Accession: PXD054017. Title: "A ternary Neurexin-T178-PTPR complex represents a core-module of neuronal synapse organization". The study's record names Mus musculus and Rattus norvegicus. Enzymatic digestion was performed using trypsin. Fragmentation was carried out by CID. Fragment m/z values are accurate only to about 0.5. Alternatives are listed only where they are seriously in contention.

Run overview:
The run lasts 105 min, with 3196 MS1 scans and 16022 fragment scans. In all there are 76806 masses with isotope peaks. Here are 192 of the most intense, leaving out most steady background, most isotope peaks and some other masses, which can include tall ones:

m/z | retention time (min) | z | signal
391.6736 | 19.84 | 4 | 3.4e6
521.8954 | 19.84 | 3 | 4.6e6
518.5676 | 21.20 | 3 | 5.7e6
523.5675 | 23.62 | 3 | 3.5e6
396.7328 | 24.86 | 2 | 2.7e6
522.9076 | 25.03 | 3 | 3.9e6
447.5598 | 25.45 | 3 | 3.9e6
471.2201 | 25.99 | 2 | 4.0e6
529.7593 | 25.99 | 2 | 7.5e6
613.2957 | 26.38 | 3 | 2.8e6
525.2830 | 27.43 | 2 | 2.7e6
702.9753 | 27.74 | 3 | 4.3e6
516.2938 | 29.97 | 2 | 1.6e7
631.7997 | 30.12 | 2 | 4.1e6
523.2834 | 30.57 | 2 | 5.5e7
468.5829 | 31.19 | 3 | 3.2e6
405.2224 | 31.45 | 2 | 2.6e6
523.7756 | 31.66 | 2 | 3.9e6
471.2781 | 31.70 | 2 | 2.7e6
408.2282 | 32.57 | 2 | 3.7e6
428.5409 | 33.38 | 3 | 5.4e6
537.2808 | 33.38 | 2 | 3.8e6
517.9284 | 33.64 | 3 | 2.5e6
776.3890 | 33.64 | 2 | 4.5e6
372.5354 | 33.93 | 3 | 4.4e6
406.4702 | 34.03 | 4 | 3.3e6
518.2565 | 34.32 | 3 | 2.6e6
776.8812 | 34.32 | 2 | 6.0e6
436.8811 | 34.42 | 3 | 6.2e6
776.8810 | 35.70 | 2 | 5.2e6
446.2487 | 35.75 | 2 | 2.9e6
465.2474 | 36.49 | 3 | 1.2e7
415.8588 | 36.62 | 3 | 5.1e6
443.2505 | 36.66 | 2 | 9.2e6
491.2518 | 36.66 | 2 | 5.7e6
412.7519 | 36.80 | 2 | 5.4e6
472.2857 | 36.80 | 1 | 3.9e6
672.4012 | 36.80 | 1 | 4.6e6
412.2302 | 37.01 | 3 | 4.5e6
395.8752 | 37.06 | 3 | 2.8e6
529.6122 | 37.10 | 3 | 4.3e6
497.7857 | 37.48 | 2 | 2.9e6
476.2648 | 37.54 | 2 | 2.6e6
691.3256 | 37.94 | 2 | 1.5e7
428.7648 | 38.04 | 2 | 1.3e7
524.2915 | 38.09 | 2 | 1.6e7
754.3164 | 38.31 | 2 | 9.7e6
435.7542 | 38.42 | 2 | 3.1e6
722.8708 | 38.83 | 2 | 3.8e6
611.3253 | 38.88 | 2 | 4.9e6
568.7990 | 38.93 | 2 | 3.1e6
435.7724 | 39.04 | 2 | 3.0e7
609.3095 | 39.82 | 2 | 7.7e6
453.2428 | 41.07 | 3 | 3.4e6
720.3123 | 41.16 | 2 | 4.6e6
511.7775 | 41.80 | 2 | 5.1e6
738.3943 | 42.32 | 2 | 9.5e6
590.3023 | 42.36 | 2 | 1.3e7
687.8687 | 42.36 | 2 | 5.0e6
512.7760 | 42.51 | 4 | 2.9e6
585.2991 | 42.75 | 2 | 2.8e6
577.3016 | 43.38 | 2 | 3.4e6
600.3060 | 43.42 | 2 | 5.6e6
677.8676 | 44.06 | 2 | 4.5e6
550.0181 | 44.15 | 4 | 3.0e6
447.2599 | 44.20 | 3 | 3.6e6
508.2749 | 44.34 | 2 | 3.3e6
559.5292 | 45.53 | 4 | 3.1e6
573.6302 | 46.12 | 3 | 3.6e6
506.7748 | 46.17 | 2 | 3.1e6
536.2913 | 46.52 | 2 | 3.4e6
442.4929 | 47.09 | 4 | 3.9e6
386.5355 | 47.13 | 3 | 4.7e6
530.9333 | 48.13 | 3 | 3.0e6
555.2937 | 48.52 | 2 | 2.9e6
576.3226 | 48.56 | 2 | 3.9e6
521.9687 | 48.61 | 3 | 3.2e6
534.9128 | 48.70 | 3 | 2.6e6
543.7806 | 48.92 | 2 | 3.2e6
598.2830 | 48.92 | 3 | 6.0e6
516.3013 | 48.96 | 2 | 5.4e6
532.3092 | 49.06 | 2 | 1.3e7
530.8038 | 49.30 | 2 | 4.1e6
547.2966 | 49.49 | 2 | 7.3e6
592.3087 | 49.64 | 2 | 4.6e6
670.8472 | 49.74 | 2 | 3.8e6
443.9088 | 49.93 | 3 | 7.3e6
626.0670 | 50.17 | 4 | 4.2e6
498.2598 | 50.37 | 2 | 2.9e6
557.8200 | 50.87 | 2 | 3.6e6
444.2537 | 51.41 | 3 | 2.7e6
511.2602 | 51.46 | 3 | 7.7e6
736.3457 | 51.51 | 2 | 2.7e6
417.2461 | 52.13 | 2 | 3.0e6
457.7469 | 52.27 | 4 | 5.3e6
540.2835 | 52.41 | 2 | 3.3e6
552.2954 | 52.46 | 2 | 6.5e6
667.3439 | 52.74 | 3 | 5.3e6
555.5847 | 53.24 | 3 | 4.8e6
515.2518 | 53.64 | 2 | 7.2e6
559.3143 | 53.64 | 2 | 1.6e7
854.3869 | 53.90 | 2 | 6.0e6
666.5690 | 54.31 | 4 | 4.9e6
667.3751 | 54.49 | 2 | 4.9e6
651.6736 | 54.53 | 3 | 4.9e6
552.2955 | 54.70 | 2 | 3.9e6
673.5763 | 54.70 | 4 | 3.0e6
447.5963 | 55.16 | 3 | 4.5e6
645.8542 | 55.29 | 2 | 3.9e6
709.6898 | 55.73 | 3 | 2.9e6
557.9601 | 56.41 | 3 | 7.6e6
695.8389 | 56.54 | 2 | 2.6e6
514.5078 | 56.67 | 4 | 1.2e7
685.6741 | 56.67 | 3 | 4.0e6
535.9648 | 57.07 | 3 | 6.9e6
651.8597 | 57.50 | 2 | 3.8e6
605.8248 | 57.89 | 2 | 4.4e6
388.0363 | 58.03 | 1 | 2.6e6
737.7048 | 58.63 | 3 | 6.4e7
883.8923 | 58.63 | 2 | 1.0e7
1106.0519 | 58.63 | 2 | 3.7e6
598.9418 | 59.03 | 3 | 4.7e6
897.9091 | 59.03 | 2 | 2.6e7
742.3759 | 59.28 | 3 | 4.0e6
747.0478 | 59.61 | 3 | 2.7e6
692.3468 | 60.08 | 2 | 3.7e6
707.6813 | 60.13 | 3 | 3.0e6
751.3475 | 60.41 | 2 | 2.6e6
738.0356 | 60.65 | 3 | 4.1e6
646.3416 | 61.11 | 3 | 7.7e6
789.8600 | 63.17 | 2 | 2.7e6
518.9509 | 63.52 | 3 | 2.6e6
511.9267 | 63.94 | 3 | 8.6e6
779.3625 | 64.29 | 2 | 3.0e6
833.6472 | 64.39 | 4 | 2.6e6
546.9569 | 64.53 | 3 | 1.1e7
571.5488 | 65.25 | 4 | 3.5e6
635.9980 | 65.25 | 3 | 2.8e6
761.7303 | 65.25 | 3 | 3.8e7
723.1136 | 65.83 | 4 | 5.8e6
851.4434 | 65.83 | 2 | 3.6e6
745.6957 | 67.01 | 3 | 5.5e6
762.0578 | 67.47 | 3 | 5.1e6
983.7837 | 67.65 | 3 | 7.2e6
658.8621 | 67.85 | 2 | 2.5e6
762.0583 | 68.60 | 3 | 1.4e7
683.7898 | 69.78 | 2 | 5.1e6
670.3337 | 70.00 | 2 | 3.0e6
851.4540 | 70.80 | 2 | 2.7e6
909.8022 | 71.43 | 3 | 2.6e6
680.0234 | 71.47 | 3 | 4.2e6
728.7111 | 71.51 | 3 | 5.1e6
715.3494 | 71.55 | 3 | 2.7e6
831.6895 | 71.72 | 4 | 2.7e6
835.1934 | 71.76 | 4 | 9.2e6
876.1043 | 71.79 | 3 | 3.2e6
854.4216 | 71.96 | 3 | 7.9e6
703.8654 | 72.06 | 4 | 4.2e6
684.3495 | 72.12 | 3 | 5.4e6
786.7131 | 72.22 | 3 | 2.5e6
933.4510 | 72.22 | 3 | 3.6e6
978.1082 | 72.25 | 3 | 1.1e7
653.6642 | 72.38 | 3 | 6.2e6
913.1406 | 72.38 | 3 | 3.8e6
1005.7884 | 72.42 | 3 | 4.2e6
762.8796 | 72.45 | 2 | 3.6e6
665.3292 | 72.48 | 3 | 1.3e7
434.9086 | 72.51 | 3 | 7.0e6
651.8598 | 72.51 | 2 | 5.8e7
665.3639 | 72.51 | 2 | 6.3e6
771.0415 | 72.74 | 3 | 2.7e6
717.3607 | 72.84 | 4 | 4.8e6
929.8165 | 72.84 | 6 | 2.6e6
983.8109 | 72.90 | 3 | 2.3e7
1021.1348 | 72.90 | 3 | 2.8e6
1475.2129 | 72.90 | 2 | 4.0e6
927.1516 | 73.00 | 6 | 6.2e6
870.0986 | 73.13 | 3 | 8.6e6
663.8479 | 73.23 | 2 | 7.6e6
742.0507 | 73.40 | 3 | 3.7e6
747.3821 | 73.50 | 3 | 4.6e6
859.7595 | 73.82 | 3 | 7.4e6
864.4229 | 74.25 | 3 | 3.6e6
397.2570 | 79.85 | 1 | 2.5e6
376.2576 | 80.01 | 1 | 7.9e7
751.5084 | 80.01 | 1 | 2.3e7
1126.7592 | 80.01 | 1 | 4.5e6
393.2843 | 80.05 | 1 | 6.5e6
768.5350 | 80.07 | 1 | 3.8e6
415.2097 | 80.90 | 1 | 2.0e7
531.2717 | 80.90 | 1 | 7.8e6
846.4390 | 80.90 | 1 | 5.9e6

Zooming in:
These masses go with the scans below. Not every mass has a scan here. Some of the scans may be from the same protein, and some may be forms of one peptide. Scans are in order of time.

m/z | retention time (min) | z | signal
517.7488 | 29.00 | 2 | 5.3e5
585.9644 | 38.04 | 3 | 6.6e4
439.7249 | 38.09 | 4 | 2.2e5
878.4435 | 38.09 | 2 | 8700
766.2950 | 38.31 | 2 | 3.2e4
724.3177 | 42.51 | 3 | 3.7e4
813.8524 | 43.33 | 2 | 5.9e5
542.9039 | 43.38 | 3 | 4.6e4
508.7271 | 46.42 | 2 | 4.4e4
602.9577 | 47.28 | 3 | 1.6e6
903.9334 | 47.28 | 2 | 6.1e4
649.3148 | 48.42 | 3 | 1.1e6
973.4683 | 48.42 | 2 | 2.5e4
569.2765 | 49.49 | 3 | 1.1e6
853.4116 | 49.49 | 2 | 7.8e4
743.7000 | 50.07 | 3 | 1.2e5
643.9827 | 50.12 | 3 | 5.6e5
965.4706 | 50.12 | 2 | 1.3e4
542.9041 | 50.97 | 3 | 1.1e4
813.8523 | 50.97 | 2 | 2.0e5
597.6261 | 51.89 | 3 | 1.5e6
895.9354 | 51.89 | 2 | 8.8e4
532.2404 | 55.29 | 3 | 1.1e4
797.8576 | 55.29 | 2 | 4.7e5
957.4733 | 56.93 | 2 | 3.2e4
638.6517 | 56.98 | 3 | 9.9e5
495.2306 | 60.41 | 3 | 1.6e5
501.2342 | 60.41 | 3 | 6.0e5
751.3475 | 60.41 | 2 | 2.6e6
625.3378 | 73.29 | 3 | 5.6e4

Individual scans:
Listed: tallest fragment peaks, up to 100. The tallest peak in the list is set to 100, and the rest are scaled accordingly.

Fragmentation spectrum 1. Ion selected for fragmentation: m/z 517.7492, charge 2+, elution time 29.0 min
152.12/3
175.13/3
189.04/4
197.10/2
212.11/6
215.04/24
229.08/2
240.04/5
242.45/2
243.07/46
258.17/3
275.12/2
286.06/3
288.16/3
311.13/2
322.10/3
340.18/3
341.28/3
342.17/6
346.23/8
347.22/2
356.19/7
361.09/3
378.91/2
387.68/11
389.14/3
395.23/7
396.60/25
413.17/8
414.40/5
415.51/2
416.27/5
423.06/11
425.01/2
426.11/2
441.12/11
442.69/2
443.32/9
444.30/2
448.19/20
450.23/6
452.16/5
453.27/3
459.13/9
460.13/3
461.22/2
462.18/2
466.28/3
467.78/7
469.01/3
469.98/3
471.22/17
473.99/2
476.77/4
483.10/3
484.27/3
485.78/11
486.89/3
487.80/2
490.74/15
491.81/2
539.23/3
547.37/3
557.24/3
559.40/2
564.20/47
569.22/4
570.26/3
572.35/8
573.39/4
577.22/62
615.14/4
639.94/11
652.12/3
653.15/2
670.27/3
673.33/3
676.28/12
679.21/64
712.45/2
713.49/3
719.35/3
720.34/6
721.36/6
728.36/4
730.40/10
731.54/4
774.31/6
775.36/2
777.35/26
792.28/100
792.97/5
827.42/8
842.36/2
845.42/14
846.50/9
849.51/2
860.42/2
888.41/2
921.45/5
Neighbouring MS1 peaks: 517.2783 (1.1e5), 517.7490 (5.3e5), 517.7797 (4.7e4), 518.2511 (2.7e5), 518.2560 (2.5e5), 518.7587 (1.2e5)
Proposed peptides:
1. LELDGGQM[Oxidation]R (confidence 0.99)
Protein: Neurexin-2 (Nrxn2, E9Q7X7)
Labelled peaks: y1 = 175.13, y2 = 322.10, y3 = 450.23, y5 = 564.20, y6 = 679.21, y7 = 792.28, y7++ = 396.60, y8 = 921.45, b2 = 243.07, b3 = 356.19, b4 = 471.22, y7-H2O = 774.31, y7-H2O++ = 387.68, b8-H2O = 842.36, a2 = 215.04

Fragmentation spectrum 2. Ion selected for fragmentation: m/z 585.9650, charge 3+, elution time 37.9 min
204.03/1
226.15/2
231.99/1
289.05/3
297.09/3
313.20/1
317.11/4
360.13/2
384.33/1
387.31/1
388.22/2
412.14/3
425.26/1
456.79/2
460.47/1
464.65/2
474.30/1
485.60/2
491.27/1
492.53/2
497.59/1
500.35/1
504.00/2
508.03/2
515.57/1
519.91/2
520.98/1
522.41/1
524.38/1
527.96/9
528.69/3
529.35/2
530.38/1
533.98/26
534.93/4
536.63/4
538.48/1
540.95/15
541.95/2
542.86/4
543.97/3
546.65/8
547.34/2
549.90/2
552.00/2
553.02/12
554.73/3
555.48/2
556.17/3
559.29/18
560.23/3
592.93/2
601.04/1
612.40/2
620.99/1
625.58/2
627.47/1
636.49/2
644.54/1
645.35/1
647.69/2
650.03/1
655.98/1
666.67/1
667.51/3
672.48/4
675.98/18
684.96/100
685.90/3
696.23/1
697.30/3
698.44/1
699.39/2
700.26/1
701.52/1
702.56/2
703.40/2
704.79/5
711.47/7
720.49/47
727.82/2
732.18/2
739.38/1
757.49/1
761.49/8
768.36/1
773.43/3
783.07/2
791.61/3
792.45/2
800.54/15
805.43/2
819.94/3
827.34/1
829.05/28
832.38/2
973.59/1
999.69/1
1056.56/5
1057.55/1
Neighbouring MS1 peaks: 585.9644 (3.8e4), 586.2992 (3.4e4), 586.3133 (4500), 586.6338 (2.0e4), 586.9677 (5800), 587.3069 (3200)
Proposed peptides:
1. VGC[Carbamidomethyl]APSKGPETLFAGHK (confidence 0.99)
Protein: Neurexin-2 (Nrxn2, E9Q7X7)
Labelled peaks: y4 = 412.14, y5 = 559.29, y7 = 773.43, y10 = 1056.56, y10++ = 528.69, y11++ = 592.93, y12++ = 636.49, y13++ = 684.96, y14++ = 720.49, y15++ = 800.54, y16++ = 829.05, y16+++ = 553.02, b3 = 317.11, b4 = 388.22, b11++ = 542.86, b16++ = 805.43, y13-H2O++ = 675.98, y15-H2O+++ = 527.96, y16-H2O++ = 819.94, a3 = 289.05, b11-H2O++ or y15+++ = 533.98, y5 13C = 560.23, y10 13C = 1057.55

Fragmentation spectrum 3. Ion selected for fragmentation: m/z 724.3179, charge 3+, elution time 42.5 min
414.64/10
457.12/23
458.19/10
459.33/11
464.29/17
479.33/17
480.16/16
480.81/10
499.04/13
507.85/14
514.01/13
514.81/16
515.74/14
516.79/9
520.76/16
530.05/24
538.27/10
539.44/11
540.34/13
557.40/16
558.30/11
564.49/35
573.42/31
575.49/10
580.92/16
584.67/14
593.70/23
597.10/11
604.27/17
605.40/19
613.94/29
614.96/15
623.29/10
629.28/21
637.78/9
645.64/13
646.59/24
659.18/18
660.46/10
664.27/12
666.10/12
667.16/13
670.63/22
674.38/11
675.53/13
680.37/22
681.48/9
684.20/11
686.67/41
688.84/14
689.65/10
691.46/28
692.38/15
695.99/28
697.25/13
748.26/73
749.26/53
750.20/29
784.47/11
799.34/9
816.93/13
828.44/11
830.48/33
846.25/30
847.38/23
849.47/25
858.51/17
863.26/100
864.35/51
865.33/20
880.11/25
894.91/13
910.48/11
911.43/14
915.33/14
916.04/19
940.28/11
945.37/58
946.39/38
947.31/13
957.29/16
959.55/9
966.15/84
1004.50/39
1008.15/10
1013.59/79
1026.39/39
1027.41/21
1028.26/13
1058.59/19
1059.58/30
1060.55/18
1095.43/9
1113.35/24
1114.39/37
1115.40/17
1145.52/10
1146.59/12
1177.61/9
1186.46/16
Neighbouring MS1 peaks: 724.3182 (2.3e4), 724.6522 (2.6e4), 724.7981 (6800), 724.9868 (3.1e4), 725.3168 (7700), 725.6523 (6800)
Proposed peptides:
1. VC[Carbamidomethyl]EREATVLSYDGSM[Oxidation]YM[Oxidation]K (confidence 0.99)
Protein: Neurexin-2 (Nrxn2, E9Q7X7)
Labelled peaks: y3 = 457.12, y4 = 604.27, y6 = 748.26, y7 = 863.26, y8 = 1026.39, y9 = 1113.35, y9++ = 557.40, y10++ = 613.94, b7 = 846.25, b8 = 945.37, b10 = 1145.52, b10++ = 573.42, b14++ = 784.47, y7 13C = 864.35, b8 13C = 946.39, y8 13C = 1027.41

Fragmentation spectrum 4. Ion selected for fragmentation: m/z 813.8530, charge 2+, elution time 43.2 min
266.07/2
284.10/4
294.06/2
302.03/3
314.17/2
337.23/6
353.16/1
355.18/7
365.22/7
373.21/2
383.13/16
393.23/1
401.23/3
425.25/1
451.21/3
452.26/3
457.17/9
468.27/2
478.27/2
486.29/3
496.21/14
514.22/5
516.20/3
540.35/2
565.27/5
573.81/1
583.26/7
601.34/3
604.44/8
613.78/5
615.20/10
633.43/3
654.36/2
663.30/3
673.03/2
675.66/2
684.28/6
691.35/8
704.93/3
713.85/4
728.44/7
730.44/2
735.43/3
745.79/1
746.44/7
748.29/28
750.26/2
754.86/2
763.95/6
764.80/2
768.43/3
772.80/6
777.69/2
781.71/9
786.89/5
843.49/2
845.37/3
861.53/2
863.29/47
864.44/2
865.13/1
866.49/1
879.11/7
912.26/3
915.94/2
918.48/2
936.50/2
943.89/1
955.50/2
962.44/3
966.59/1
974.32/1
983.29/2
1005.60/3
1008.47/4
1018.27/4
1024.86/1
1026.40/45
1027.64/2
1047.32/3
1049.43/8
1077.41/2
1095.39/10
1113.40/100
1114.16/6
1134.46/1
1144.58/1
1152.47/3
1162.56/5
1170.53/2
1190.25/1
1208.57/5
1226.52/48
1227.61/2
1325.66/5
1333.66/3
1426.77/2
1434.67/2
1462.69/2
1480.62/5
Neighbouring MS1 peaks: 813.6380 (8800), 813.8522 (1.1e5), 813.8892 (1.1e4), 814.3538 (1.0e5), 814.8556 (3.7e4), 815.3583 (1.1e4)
Compared with scan 3, this peptide measures about 544.24 Da lighter. Recurring here: scan 3's y3, y6, y7, y8, y9 and y10++. Moved by the same mass: that scan's b7 to 302.03 (b3 here), b8 to 401.23 (b4 here), b10 to 601.34 (b6 here).
Proposed peptides:
1. EATVLSYDGSM[Oxidation]YM[Oxidation]K (confidence 0.99)
Protein: Neurexin-2 (Nrxn2, E9Q7X7)
Labelled peaks: y3 = 457.17, y5 = 691.35, y6 = 748.29, y7 = 863.29, y8 = 1026.40, y9 = 1113.40, y10 = 1226.52, y10++ = 613.78, y11 = 1325.66, y11++ = 663.30, y12++ = 713.85, b3 = 302.03, b4 = 401.23, b5 = 514.22, b6 = 601.34, b11 = 1170.53, b12 = 1333.66, y7-H2O = 845.37, y9-H2O = 1095.39, y10-H2O = 1208.57, b3-H2O = 284.10, b4-H2O = 383.13, b5-H2O = 496.21, b6-H2O = 583.26, b7-H2O = 746.44, b11-H2O = 1152.47, a4 = 373.21, a5 = 486.29, y7 13C = 864.44, y10 13C = 1227.61

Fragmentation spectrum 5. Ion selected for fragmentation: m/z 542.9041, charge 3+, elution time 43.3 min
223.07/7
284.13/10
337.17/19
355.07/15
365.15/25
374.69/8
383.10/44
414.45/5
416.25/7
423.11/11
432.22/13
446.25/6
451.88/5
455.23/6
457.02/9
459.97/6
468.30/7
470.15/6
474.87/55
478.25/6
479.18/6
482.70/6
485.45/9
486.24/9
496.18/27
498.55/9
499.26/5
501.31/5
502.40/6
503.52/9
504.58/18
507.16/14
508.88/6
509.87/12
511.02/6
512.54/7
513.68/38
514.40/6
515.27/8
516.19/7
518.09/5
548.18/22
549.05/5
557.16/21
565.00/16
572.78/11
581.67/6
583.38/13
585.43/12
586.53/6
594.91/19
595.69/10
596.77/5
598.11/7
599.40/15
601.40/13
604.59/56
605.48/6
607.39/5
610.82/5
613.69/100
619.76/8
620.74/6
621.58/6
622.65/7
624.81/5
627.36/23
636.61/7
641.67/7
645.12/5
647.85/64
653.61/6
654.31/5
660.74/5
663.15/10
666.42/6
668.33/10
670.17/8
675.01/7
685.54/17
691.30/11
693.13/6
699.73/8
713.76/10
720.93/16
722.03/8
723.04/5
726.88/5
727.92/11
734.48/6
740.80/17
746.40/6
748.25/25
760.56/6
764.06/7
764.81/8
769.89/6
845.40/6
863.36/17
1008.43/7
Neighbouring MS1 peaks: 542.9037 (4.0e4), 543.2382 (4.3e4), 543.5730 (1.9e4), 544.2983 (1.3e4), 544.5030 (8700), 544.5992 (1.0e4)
The same neutral mass as scan 4, at another charge and at about the same time. The peaks in common include scan 4's b5, b6, y5, y6, y7, y10++ and y12++.
Proposed peptides:
1. EATVLSYDGSM[Oxidation]YM[Oxidation]K (confidence 0.99)
Protein: Neurexin-2 (Nrxn2, E9Q7X7)
Labelled peaks: y5 = 691.30, y6 = 748.25, y7 = 863.36, y7++ = 432.22, y8++ = 513.68, y9++ = 557.16, y10++ = 613.69, y12++ = 713.76, b5 = 514.40, b6 = 601.40, b7++ = 383.10, b3-H2O = 284.13, b6-H2O = 583.38, b10-H2O++ = 503.52

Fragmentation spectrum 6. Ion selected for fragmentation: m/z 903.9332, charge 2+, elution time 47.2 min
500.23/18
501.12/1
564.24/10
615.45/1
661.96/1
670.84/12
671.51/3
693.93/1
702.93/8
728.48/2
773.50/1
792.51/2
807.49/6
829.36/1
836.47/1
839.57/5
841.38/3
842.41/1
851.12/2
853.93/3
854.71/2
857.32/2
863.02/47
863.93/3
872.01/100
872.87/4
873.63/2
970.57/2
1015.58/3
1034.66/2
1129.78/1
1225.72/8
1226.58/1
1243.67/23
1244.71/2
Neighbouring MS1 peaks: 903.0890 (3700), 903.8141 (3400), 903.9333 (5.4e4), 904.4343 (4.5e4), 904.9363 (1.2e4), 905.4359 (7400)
Relative to scan 1, this peptide measures about 772.37 Da heavier. Shared peaks include scan 1's y5. Shifted by that mass: that scan's b2 to 1015.58 (b9 here), b4 to 1243.67 (b11 here).
Proposed peptides:
1. ESADTLRLELDGGQM[Oxidation]R (confidence 0.90)
Protein: Neurexin-2 (Nrxn2, E9Q7X7)
Labelled peaks: y5 = 564.24, y12++ = 702.93, y15++ = 839.57, b9 = 1015.58, b11 = 1243.67, b11-H2O = 1225.72, b11 13C = 1244.71

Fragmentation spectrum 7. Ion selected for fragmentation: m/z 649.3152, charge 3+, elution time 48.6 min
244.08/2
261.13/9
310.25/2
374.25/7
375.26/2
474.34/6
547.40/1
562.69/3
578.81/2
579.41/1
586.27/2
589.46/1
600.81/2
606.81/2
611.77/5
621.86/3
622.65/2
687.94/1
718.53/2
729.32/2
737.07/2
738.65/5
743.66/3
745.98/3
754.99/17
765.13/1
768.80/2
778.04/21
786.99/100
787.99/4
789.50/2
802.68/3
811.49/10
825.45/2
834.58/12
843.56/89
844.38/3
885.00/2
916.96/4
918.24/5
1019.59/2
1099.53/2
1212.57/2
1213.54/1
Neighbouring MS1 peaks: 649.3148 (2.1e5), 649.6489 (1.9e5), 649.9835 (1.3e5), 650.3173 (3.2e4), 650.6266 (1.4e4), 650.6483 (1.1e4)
Proposed peptides:
1. IM[Oxidation]LPTAM[Oxidation]HTEAEDVSLR (confidence 0.99)
Protein: Neurexin-2 (Nrxn2, E9Q7X7)
Labelled peaks: y4 = 474.34, y7 = 789.50, y13++ = 738.65, y14++ = 786.99, y15++ = 843.56, y15+++ = 562.69, y16++ = 916.96, y16+++ = 611.77, b2 = 261.13, b3 = 374.25, y13-H2O++ = 729.32, y15-H2O++ = 834.58, y14-H2O++ or b14-NH3++ = 778.04

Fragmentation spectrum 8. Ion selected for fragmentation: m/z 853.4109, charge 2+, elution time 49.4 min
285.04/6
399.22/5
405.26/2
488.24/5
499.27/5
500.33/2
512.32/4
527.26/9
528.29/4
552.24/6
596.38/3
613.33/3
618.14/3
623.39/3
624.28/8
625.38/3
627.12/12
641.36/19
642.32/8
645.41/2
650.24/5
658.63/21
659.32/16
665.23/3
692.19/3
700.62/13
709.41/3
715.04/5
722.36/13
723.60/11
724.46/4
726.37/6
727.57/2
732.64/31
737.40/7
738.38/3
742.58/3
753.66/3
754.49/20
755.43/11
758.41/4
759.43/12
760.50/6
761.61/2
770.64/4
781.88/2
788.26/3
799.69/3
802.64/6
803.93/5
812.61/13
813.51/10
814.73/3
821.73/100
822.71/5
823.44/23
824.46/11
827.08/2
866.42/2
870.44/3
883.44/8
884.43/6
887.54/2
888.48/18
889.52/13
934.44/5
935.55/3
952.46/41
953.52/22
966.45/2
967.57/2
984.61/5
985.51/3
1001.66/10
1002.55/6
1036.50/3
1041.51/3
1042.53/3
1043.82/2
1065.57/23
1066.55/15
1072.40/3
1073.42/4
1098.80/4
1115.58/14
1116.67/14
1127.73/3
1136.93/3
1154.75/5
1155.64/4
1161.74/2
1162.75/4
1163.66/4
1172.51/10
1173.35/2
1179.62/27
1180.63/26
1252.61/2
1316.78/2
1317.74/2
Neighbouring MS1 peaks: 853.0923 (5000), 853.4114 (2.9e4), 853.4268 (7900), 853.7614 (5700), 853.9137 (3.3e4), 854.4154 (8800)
Proposed peptides:
1. LEFHNIETGIM[Oxidation]TER (confidence 0.99)
Protein: Neurexin-2 (Nrxn2, E9Q7X7)
Labelled peaks: y3 = 405.26, y4 = 552.24, y6 = 722.36, y7 = 823.44, y8 = 952.46, y9 = 1065.57, y10 = 1179.62, y12++ = 732.64, b4 = 527.26, b5 = 641.36, b6 = 754.49, b7 = 883.44, b8 = 984.61, b9 = 1041.51, b10 = 1154.75, y8-H2O = 934.44, b5-H2O = 623.39, b5-NH3 = 624.28, b6-NH3 = 737.40, b7-NH3 = 866.42, b8-H2O = 966.45, a4 = 499.27, a5 = 613.33, a6 = 726.37, b4 13C = 528.29, b5-NH3 13C = 625.38, b5 13C = 642.32, b6-NH3 13C = 738.38, b6 13C = 755.43, y7 13C = 824.46, y8 13C = 953.52, b8 13C = 985.51, b9 13C = 1042.53, y9 13C = 1066.55, y10 13C = 1180.63

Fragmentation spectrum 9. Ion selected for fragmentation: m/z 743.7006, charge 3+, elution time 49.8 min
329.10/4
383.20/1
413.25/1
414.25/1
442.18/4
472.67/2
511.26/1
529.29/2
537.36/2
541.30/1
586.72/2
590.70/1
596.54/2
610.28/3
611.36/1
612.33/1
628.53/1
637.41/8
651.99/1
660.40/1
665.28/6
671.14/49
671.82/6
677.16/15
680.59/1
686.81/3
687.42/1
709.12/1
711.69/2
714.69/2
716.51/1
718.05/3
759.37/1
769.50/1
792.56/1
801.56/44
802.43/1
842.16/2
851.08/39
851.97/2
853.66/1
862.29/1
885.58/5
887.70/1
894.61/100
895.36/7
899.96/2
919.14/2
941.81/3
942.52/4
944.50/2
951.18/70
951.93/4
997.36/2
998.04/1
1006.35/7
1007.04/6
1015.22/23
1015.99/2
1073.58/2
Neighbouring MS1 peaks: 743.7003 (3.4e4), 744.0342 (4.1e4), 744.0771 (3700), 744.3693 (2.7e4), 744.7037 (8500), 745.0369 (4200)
Proposed peptides:
1. SLQLSVDNVTVEGQM[Oxidation]AGAHTR (confidence 0.99)
Protein: Neurexin-2 (Nrxn2, E9Q7X7)
Labelled peaks: y9 = 944.50, y12++ = 637.41, y13++ = 686.81, y15++ = 801.56, y16++ = 851.08, y17++ = 894.61, y18++ = 951.18, y19++ = 1015.22, y19+++ = 677.16, b3 = 329.10, b4 = 442.18, b13++ = 671.82, y17-H2O++ = 885.58, b6-H2O = 610.28, b6-H2O 13C = 611.36

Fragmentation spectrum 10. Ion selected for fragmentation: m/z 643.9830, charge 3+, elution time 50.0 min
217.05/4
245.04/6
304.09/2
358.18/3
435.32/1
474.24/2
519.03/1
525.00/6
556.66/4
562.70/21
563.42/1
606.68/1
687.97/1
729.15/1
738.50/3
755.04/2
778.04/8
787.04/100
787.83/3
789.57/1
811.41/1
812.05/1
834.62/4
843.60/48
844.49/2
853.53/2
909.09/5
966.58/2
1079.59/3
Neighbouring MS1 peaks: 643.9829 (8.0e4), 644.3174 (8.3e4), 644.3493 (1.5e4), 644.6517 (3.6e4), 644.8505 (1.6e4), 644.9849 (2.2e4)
Compared with scan 7, the neutral mass is about 16.00 Da lighter. Recurring here: that scan's y13++, y14++ and y15++. Moved by the same mass, divided by the ion's charge: that scan's b2 to 245.04, y16++ to 909.09.
Proposed peptides:
1. IMLPTAM[Oxidation]HTEAEDVSLR (confidence 0.99)
Protein: Neurexin-2 (Nrxn2, E9Q7X7)
Labelled peaks: y13++ = 738.50, y14++ = 787.04, y14+++ = 525.00, y15++ = 843.60, y16++ = 909.09, b2 = 245.04, a2 = 217.05, y15+++ or b10-H2O++ = 562.70

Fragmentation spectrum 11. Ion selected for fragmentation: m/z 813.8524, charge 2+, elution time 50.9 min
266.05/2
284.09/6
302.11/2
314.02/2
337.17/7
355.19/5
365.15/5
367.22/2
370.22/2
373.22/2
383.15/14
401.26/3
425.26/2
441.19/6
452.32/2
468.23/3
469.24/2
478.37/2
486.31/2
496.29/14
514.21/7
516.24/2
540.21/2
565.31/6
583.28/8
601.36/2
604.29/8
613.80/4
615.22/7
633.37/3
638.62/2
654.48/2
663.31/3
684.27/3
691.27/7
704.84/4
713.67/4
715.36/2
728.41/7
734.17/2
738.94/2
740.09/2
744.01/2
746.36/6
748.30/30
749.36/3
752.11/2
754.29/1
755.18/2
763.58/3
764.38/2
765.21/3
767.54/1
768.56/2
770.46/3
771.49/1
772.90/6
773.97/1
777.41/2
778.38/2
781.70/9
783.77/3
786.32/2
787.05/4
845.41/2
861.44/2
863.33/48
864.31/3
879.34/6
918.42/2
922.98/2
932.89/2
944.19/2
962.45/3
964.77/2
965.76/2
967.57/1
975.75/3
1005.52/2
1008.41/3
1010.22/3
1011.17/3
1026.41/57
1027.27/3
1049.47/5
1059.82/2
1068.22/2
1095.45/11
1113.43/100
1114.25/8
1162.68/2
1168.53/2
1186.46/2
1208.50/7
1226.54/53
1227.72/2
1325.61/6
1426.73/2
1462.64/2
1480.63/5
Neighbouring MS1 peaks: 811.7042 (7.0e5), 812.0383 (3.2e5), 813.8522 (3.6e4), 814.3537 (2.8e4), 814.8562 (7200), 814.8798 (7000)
Same neutral mass as scan 5, in a different charge state, but 8 min later. Shared peaks include that scan's b5, y5, y6, y7 and y10++.
Proposed peptides:
1. EATVLSYDGSM[Oxidation]YM[Oxidation]K (confidence 0.98)
Protein: Neurexin-2 (Nrxn2, E9Q7X7)
Labelled peaks: y4 = 604.29, y5 = 691.27, y6 = 748.30, y7 = 863.33, y8 = 1026.41, y9 = 1113.43, y10 = 1226.54, y10++ = 613.80, y11 = 1325.61, y11++ = 663.31, y12 = 1426.73, b4 = 401.26, b5 = 514.21, b7 = 764.38, b8 = 879.34, y7-H2O = 845.41, y8-H2O = 1008.41, y9-H2O = 1095.45, y10-H2O = 1208.50, b3-H2O = 284.09, b4-H2O = 383.15, b5-H2O = 496.29, b6-H2O = 583.28, b7-H2O = 746.36, b8-H2O = 861.44, b9-H2O = 918.42, b13-H2O = 1462.64, a5 = 486.31, y7 13C = 864.31, y8 13C = 1027.27, y9 13C = 1114.25, y10 13C = 1227.72

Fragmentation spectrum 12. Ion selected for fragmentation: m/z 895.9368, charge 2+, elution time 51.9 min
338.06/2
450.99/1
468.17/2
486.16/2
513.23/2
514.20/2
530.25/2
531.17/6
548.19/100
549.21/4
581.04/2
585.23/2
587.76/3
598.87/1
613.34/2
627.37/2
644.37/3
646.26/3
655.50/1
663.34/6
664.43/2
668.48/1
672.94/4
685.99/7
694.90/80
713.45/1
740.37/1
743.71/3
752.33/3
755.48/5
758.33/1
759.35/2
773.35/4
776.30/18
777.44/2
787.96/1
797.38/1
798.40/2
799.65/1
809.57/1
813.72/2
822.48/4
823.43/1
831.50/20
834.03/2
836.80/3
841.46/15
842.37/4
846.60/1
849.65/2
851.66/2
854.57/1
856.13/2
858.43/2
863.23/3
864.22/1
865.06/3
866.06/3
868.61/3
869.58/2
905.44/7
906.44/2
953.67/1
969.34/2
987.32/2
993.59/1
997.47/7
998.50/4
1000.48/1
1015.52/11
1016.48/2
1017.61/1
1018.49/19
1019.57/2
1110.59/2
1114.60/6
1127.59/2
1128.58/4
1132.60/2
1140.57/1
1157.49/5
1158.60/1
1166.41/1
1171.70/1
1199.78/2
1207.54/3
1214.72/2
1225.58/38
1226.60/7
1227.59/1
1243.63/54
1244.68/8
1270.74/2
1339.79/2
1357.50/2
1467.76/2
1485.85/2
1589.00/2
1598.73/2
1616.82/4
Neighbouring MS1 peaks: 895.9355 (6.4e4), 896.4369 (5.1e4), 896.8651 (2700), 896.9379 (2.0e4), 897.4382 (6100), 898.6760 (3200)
Against scan 6, this peptide measures about 15.99 Da lighter. Recurring here: scan 6's b9 and b11. Moved by the same mass, divided by the ion's charge: that scan's y5 to 548.19, y12++ to 694.90, y15++ to 831.50.
Proposed peptides:
1. ESADTLRLELDGGQMR (confidence 0.99)
Protein: Neurexin-2 (Nrxn2, E9Q7X7)
Labelled peaks: y5 = 548.19, y6 = 663.34, y7 = 776.30, y8 = 905.44, y9 = 1018.49, y10++ = 587.76, y11++ = 644.37, y12++ = 694.90, y13++ = 752.33, y15++ = 831.50, b7 = 773.35, b9 = 1015.52, b10 = 1128.58, b11 = 1243.63, b15 = 1616.82, y5-NH3 = 531.17, y6-NH3 = 646.26, y10-NH3 = 1157.49, y11-NH3 = 1270.74, b5-H2O = 486.16, b7-H2O = 755.48, b9-H2O = 997.47, b10-H2O = 1110.59, b11-H2O = 1225.58, b14-H2O = 1467.76, a8 = 858.43, y5 13C = 549.21, y6 13C = 664.43, y7 13C = 777.44, y8 13C = 906.44, b9 13C = 1016.48, y9 13C = 1019.57, y10-NH3 13C = 1158.60, b11 13C = 1244.68

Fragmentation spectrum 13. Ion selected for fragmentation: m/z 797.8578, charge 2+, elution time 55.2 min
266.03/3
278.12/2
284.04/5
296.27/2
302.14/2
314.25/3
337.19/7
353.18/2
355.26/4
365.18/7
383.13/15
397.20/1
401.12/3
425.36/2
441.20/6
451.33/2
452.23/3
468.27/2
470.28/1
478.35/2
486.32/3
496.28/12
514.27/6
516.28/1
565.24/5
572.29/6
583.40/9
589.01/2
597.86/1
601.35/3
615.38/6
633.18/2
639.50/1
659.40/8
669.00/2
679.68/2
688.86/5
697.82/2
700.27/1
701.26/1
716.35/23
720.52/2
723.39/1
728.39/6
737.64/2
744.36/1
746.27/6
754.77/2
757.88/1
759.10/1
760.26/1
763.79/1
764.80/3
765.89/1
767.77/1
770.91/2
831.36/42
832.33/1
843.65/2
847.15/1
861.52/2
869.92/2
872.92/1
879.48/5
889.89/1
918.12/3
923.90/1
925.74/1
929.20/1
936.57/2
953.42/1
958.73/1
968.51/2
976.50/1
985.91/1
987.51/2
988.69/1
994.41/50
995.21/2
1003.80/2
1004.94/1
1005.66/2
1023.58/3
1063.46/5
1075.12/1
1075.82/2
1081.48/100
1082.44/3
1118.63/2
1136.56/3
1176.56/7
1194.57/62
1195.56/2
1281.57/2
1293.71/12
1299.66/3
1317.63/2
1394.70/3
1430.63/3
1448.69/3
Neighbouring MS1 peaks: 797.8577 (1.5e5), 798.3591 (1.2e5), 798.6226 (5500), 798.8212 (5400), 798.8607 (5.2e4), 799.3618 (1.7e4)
Against scan 11, the neutral mass is about 31.99 Da lighter. Recurring here: that scan's b4, b5 and b8. Shifted by that mass: that scan's y4 to 572.29, y5 to 659.40, y6 to 716.35, y7 to 831.36, y8 to 994.41.
Proposed peptides:
1. EATVLSYDGSMYMK (confidence 0.95)
Protein: Neurexin-2 (Nrxn2, E9Q7X7)
Labelled peaks: y3 = 441.20, y4 = 572.29, y5 = 659.40, y6 = 716.35, y7 = 831.36, y8 = 994.41, y9 = 1081.48, y10 = 1194.57, y11 = 1293.71, y12 = 1394.70, b3 = 302.14, b4 = 401.12, b5 = 514.27, b6 = 601.35, b8 = 879.48, b10 = 1023.58, b12 = 1317.63, y9-H2O = 1063.46, y10-H2O = 1176.56, y12-H2O++ = 688.86, b3-H2O = 284.04, b4-H2O = 383.13, b5-H2O = 496.28, b6-H2O = 583.40, b8-H2O = 861.52, b11-H2O = 1136.56, b12-H2O = 1299.66, b13-H2O = 1430.63, a5 = 486.32, y7 13C = 832.33, y9 13C = 1082.44, y10 13C = 1195.56

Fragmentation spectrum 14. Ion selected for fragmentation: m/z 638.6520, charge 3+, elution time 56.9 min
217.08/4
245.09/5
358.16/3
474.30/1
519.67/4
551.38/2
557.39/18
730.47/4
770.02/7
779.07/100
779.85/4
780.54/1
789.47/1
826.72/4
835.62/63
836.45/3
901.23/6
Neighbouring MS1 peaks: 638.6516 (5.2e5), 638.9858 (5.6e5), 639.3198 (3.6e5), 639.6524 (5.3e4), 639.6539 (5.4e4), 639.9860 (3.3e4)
Against scan 10, this peptide measures about 15.99 Da lighter. Recurring here: that scan's b2. Shifted by that mass, divided by the ion's charge: that scan's y14++ to 779.07, y14+++ to 519.67, y15++ to 835.62.
Proposed peptides:
1. IMLPTAMHTEAEDVSLR (confidence 0.90)
Protein: Neurexin-2 (Nrxn2, E9Q7X7)
Labelled peaks: y4 = 474.30, y7 = 789.47, y14++ = 779.07, y14+++ = 519.67, y15++ = 835.62, y15+++ = 557.39, b2 = 245.09, y14-H2O++ = 770.02, a2 = 217.08

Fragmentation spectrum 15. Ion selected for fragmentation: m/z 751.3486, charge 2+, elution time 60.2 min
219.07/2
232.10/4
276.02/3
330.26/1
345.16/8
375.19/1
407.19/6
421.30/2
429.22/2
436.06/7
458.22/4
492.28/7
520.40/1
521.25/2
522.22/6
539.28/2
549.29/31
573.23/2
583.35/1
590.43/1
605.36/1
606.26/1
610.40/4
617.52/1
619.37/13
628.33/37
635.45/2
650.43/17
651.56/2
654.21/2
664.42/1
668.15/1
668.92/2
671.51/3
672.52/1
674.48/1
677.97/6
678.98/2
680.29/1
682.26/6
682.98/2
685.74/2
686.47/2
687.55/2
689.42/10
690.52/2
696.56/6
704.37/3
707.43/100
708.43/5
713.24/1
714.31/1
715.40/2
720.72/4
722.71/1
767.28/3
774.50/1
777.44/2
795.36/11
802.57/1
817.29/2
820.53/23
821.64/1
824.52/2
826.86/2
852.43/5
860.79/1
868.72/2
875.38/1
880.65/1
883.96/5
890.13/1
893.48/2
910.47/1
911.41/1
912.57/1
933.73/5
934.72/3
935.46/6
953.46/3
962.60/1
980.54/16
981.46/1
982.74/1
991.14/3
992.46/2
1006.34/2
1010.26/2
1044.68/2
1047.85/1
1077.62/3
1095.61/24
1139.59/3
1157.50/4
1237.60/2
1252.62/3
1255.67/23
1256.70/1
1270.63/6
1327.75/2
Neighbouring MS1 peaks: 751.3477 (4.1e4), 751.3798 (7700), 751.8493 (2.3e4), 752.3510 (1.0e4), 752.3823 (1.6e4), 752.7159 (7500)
Proposed peptides:
1. FVC[Carbamidomethyl]DC[Carbamidomethyl]IGTGFLGR (confidence 0.99)
Protein: Neurexin-2 (Nrxn2, E9Q7X7)
Labelled peaks: y2 = 232.10, y3 = 345.16, y4 = 492.28, y5 = 549.29, y6 = 650.43, y7 = 707.43, y8 = 820.53, y9 = 980.54, y10 = 1095.61, y11 = 1255.67, y11++ = 628.33, y12++ = 677.97, b3 = 407.19, b4 = 522.22, b5 = 682.26, b6 = 795.36, b7 = 852.43, b8 = 953.46, b10 = 1157.50, b11 = 1270.63, y7-H2O = 689.42, y10-H2O = 1077.62, y11-H2O = 1237.60, y11-H2O++ = 619.37, b6-H2O = 777.44, b8-H2O = 935.46, b9-H2O = 992.46, b10-H2O = 1139.59, b11-H2O = 1252.62, y6 13C = 651.56, y7-H2O 13C = 690.52, y7 13C = 708.43, y8 13C = 821.64, y9 13C = 981.46, y11 13C = 1256.70

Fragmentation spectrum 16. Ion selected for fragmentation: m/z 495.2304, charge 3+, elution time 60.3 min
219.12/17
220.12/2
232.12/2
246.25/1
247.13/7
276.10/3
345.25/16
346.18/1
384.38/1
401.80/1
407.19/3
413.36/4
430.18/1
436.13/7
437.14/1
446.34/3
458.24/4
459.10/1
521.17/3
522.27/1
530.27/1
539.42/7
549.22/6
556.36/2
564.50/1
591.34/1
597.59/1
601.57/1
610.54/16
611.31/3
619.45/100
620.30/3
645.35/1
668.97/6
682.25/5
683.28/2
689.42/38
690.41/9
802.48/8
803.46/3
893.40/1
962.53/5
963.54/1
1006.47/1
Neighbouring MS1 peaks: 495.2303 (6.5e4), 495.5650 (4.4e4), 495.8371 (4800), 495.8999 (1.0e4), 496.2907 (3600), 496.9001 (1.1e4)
Relative to scan 15, the neutral mass is about 18.01 Da lighter. Shared peaks include scan 15's b3, b5, y2, y3 and y5. Shifted by that mass, divided by the ion's charge: that scan's y7 to 689.42, y8 to 802.48, y9 to 962.53, y11++ to 619.45, y12++ to 668.97.
Proposed peptides:
1. FVC[Carbamidomethyl]DC[Carbamidomethyl]IGT[Dehydrated]GFLGR (confidence 0.85)
2. none of these (confidence 0.15)
Protein: Neurexin-2 (Nrxn2, E9Q7X7)
Labelled peaks: y2 = 232.12, y3 = 345.25, y5 = 549.22, y7 = 689.42, y8 = 802.48, y9 = 962.53, y10++ = 539.42, y11++ = 619.45, y12++ = 668.97, b2 = 247.13, b3 = 407.19, b5 = 682.25, y11-H2O++ = 610.54, a2 = 219.12, b5 13C = 683.28, y7 13C = 690.41, y8 13C = 803.46, y9 13C = 963.54

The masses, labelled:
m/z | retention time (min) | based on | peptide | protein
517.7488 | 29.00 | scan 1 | LELDGGQM[Oxidation]R | Nrxn2
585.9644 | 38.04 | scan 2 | VGC[Carbamidomethyl]APSKGPETLFAGHK | Nrxn2
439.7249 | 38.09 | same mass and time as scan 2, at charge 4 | VGC[Carbamidomethyl]APSKGPETLFAGHK | Nrxn2
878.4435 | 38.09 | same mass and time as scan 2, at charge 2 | VGC[Carbamidomethyl]APSKGPETLFAGHK | Nrxn2
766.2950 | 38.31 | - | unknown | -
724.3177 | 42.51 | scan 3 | VC[Carbamidomethyl]EREATVLSYDGSM[Oxidation]YM[Oxidation]K | Nrxn2
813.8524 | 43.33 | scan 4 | EATVLSYDGSM[Oxidation]YM[Oxidation]K | Nrxn2
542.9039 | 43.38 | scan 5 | EATVLSYDGSM[Oxidation]YM[Oxidation]K | Nrxn2
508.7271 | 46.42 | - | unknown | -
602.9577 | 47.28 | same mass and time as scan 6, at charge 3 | ESADTLRLELDGGQM[Oxidation]R | Nrxn2
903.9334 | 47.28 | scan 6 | ESADTLRLELDGGQM[Oxidation]R | Nrxn2
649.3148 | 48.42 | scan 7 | IM[Oxidation]LPTAM[Oxidation]HTEAEDVSLR | Nrxn2
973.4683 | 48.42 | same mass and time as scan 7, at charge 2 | IM[Oxidation]LPTAM[Oxidation]HTEAEDVSLR | Nrxn2
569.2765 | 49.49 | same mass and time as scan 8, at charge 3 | LEFHNIETGIM[Oxidation]TER | Nrxn2
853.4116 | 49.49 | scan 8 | LEFHNIETGIM[Oxidation]TER | Nrxn2
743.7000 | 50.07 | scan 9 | SLQLSVDNVTVEGQM[Oxidation]AGAHTR | Nrxn2
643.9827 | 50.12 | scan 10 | IMLPTAM[Oxidation]HTEAEDVSLR | Nrxn2
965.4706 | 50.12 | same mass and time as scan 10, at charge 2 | IMLPTAM[Oxidation]HTEAEDVSLR | Nrxn2
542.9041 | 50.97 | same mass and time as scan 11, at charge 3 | EATVLSYDGSM[Oxidation]YM[Oxidation]K | Nrxn2
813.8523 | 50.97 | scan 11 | EATVLSYDGSM[Oxidation]YM[Oxidation]K | Nrxn2
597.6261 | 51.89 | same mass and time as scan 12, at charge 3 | ESADTLRLELDGGQMR | Nrxn2
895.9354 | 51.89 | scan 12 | ESADTLRLELDGGQMR | Nrxn2
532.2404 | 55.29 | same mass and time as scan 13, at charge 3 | EATVLSYDGSMYMK | Nrxn2
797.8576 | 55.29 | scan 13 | EATVLSYDGSMYMK | Nrxn2
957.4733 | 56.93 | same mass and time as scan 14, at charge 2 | IMLPTAMHTEAEDVSLR | Nrxn2
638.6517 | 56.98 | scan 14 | IMLPTAMHTEAEDVSLR | Nrxn2
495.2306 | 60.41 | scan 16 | FVC[Carbamidomethyl]DC[Carbamidomethyl]IGT[Dehydrated]GFLGR | Nrxn2
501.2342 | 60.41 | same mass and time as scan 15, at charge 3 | FVC[Carbamidomethyl]DC[Carbamidomethyl]IGTGFLGR | Nrxn2
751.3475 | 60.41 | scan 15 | FVC[Carbamidomethyl]DC[Carbamidomethyl]IGTGFLGR | Nrxn2
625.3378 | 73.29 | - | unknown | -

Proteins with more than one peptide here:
- Scans 1, 2, 3, 4, 5, 6, 7, 8, 9, 10, 11, 12, 13, 14, 15 and 16: 9 peptides of Neurexin-2 (Nrxn2, E9Q7X7). These scans cover residues 712-759, 776-791, 801-817 and 834-868 of its 1710 residues.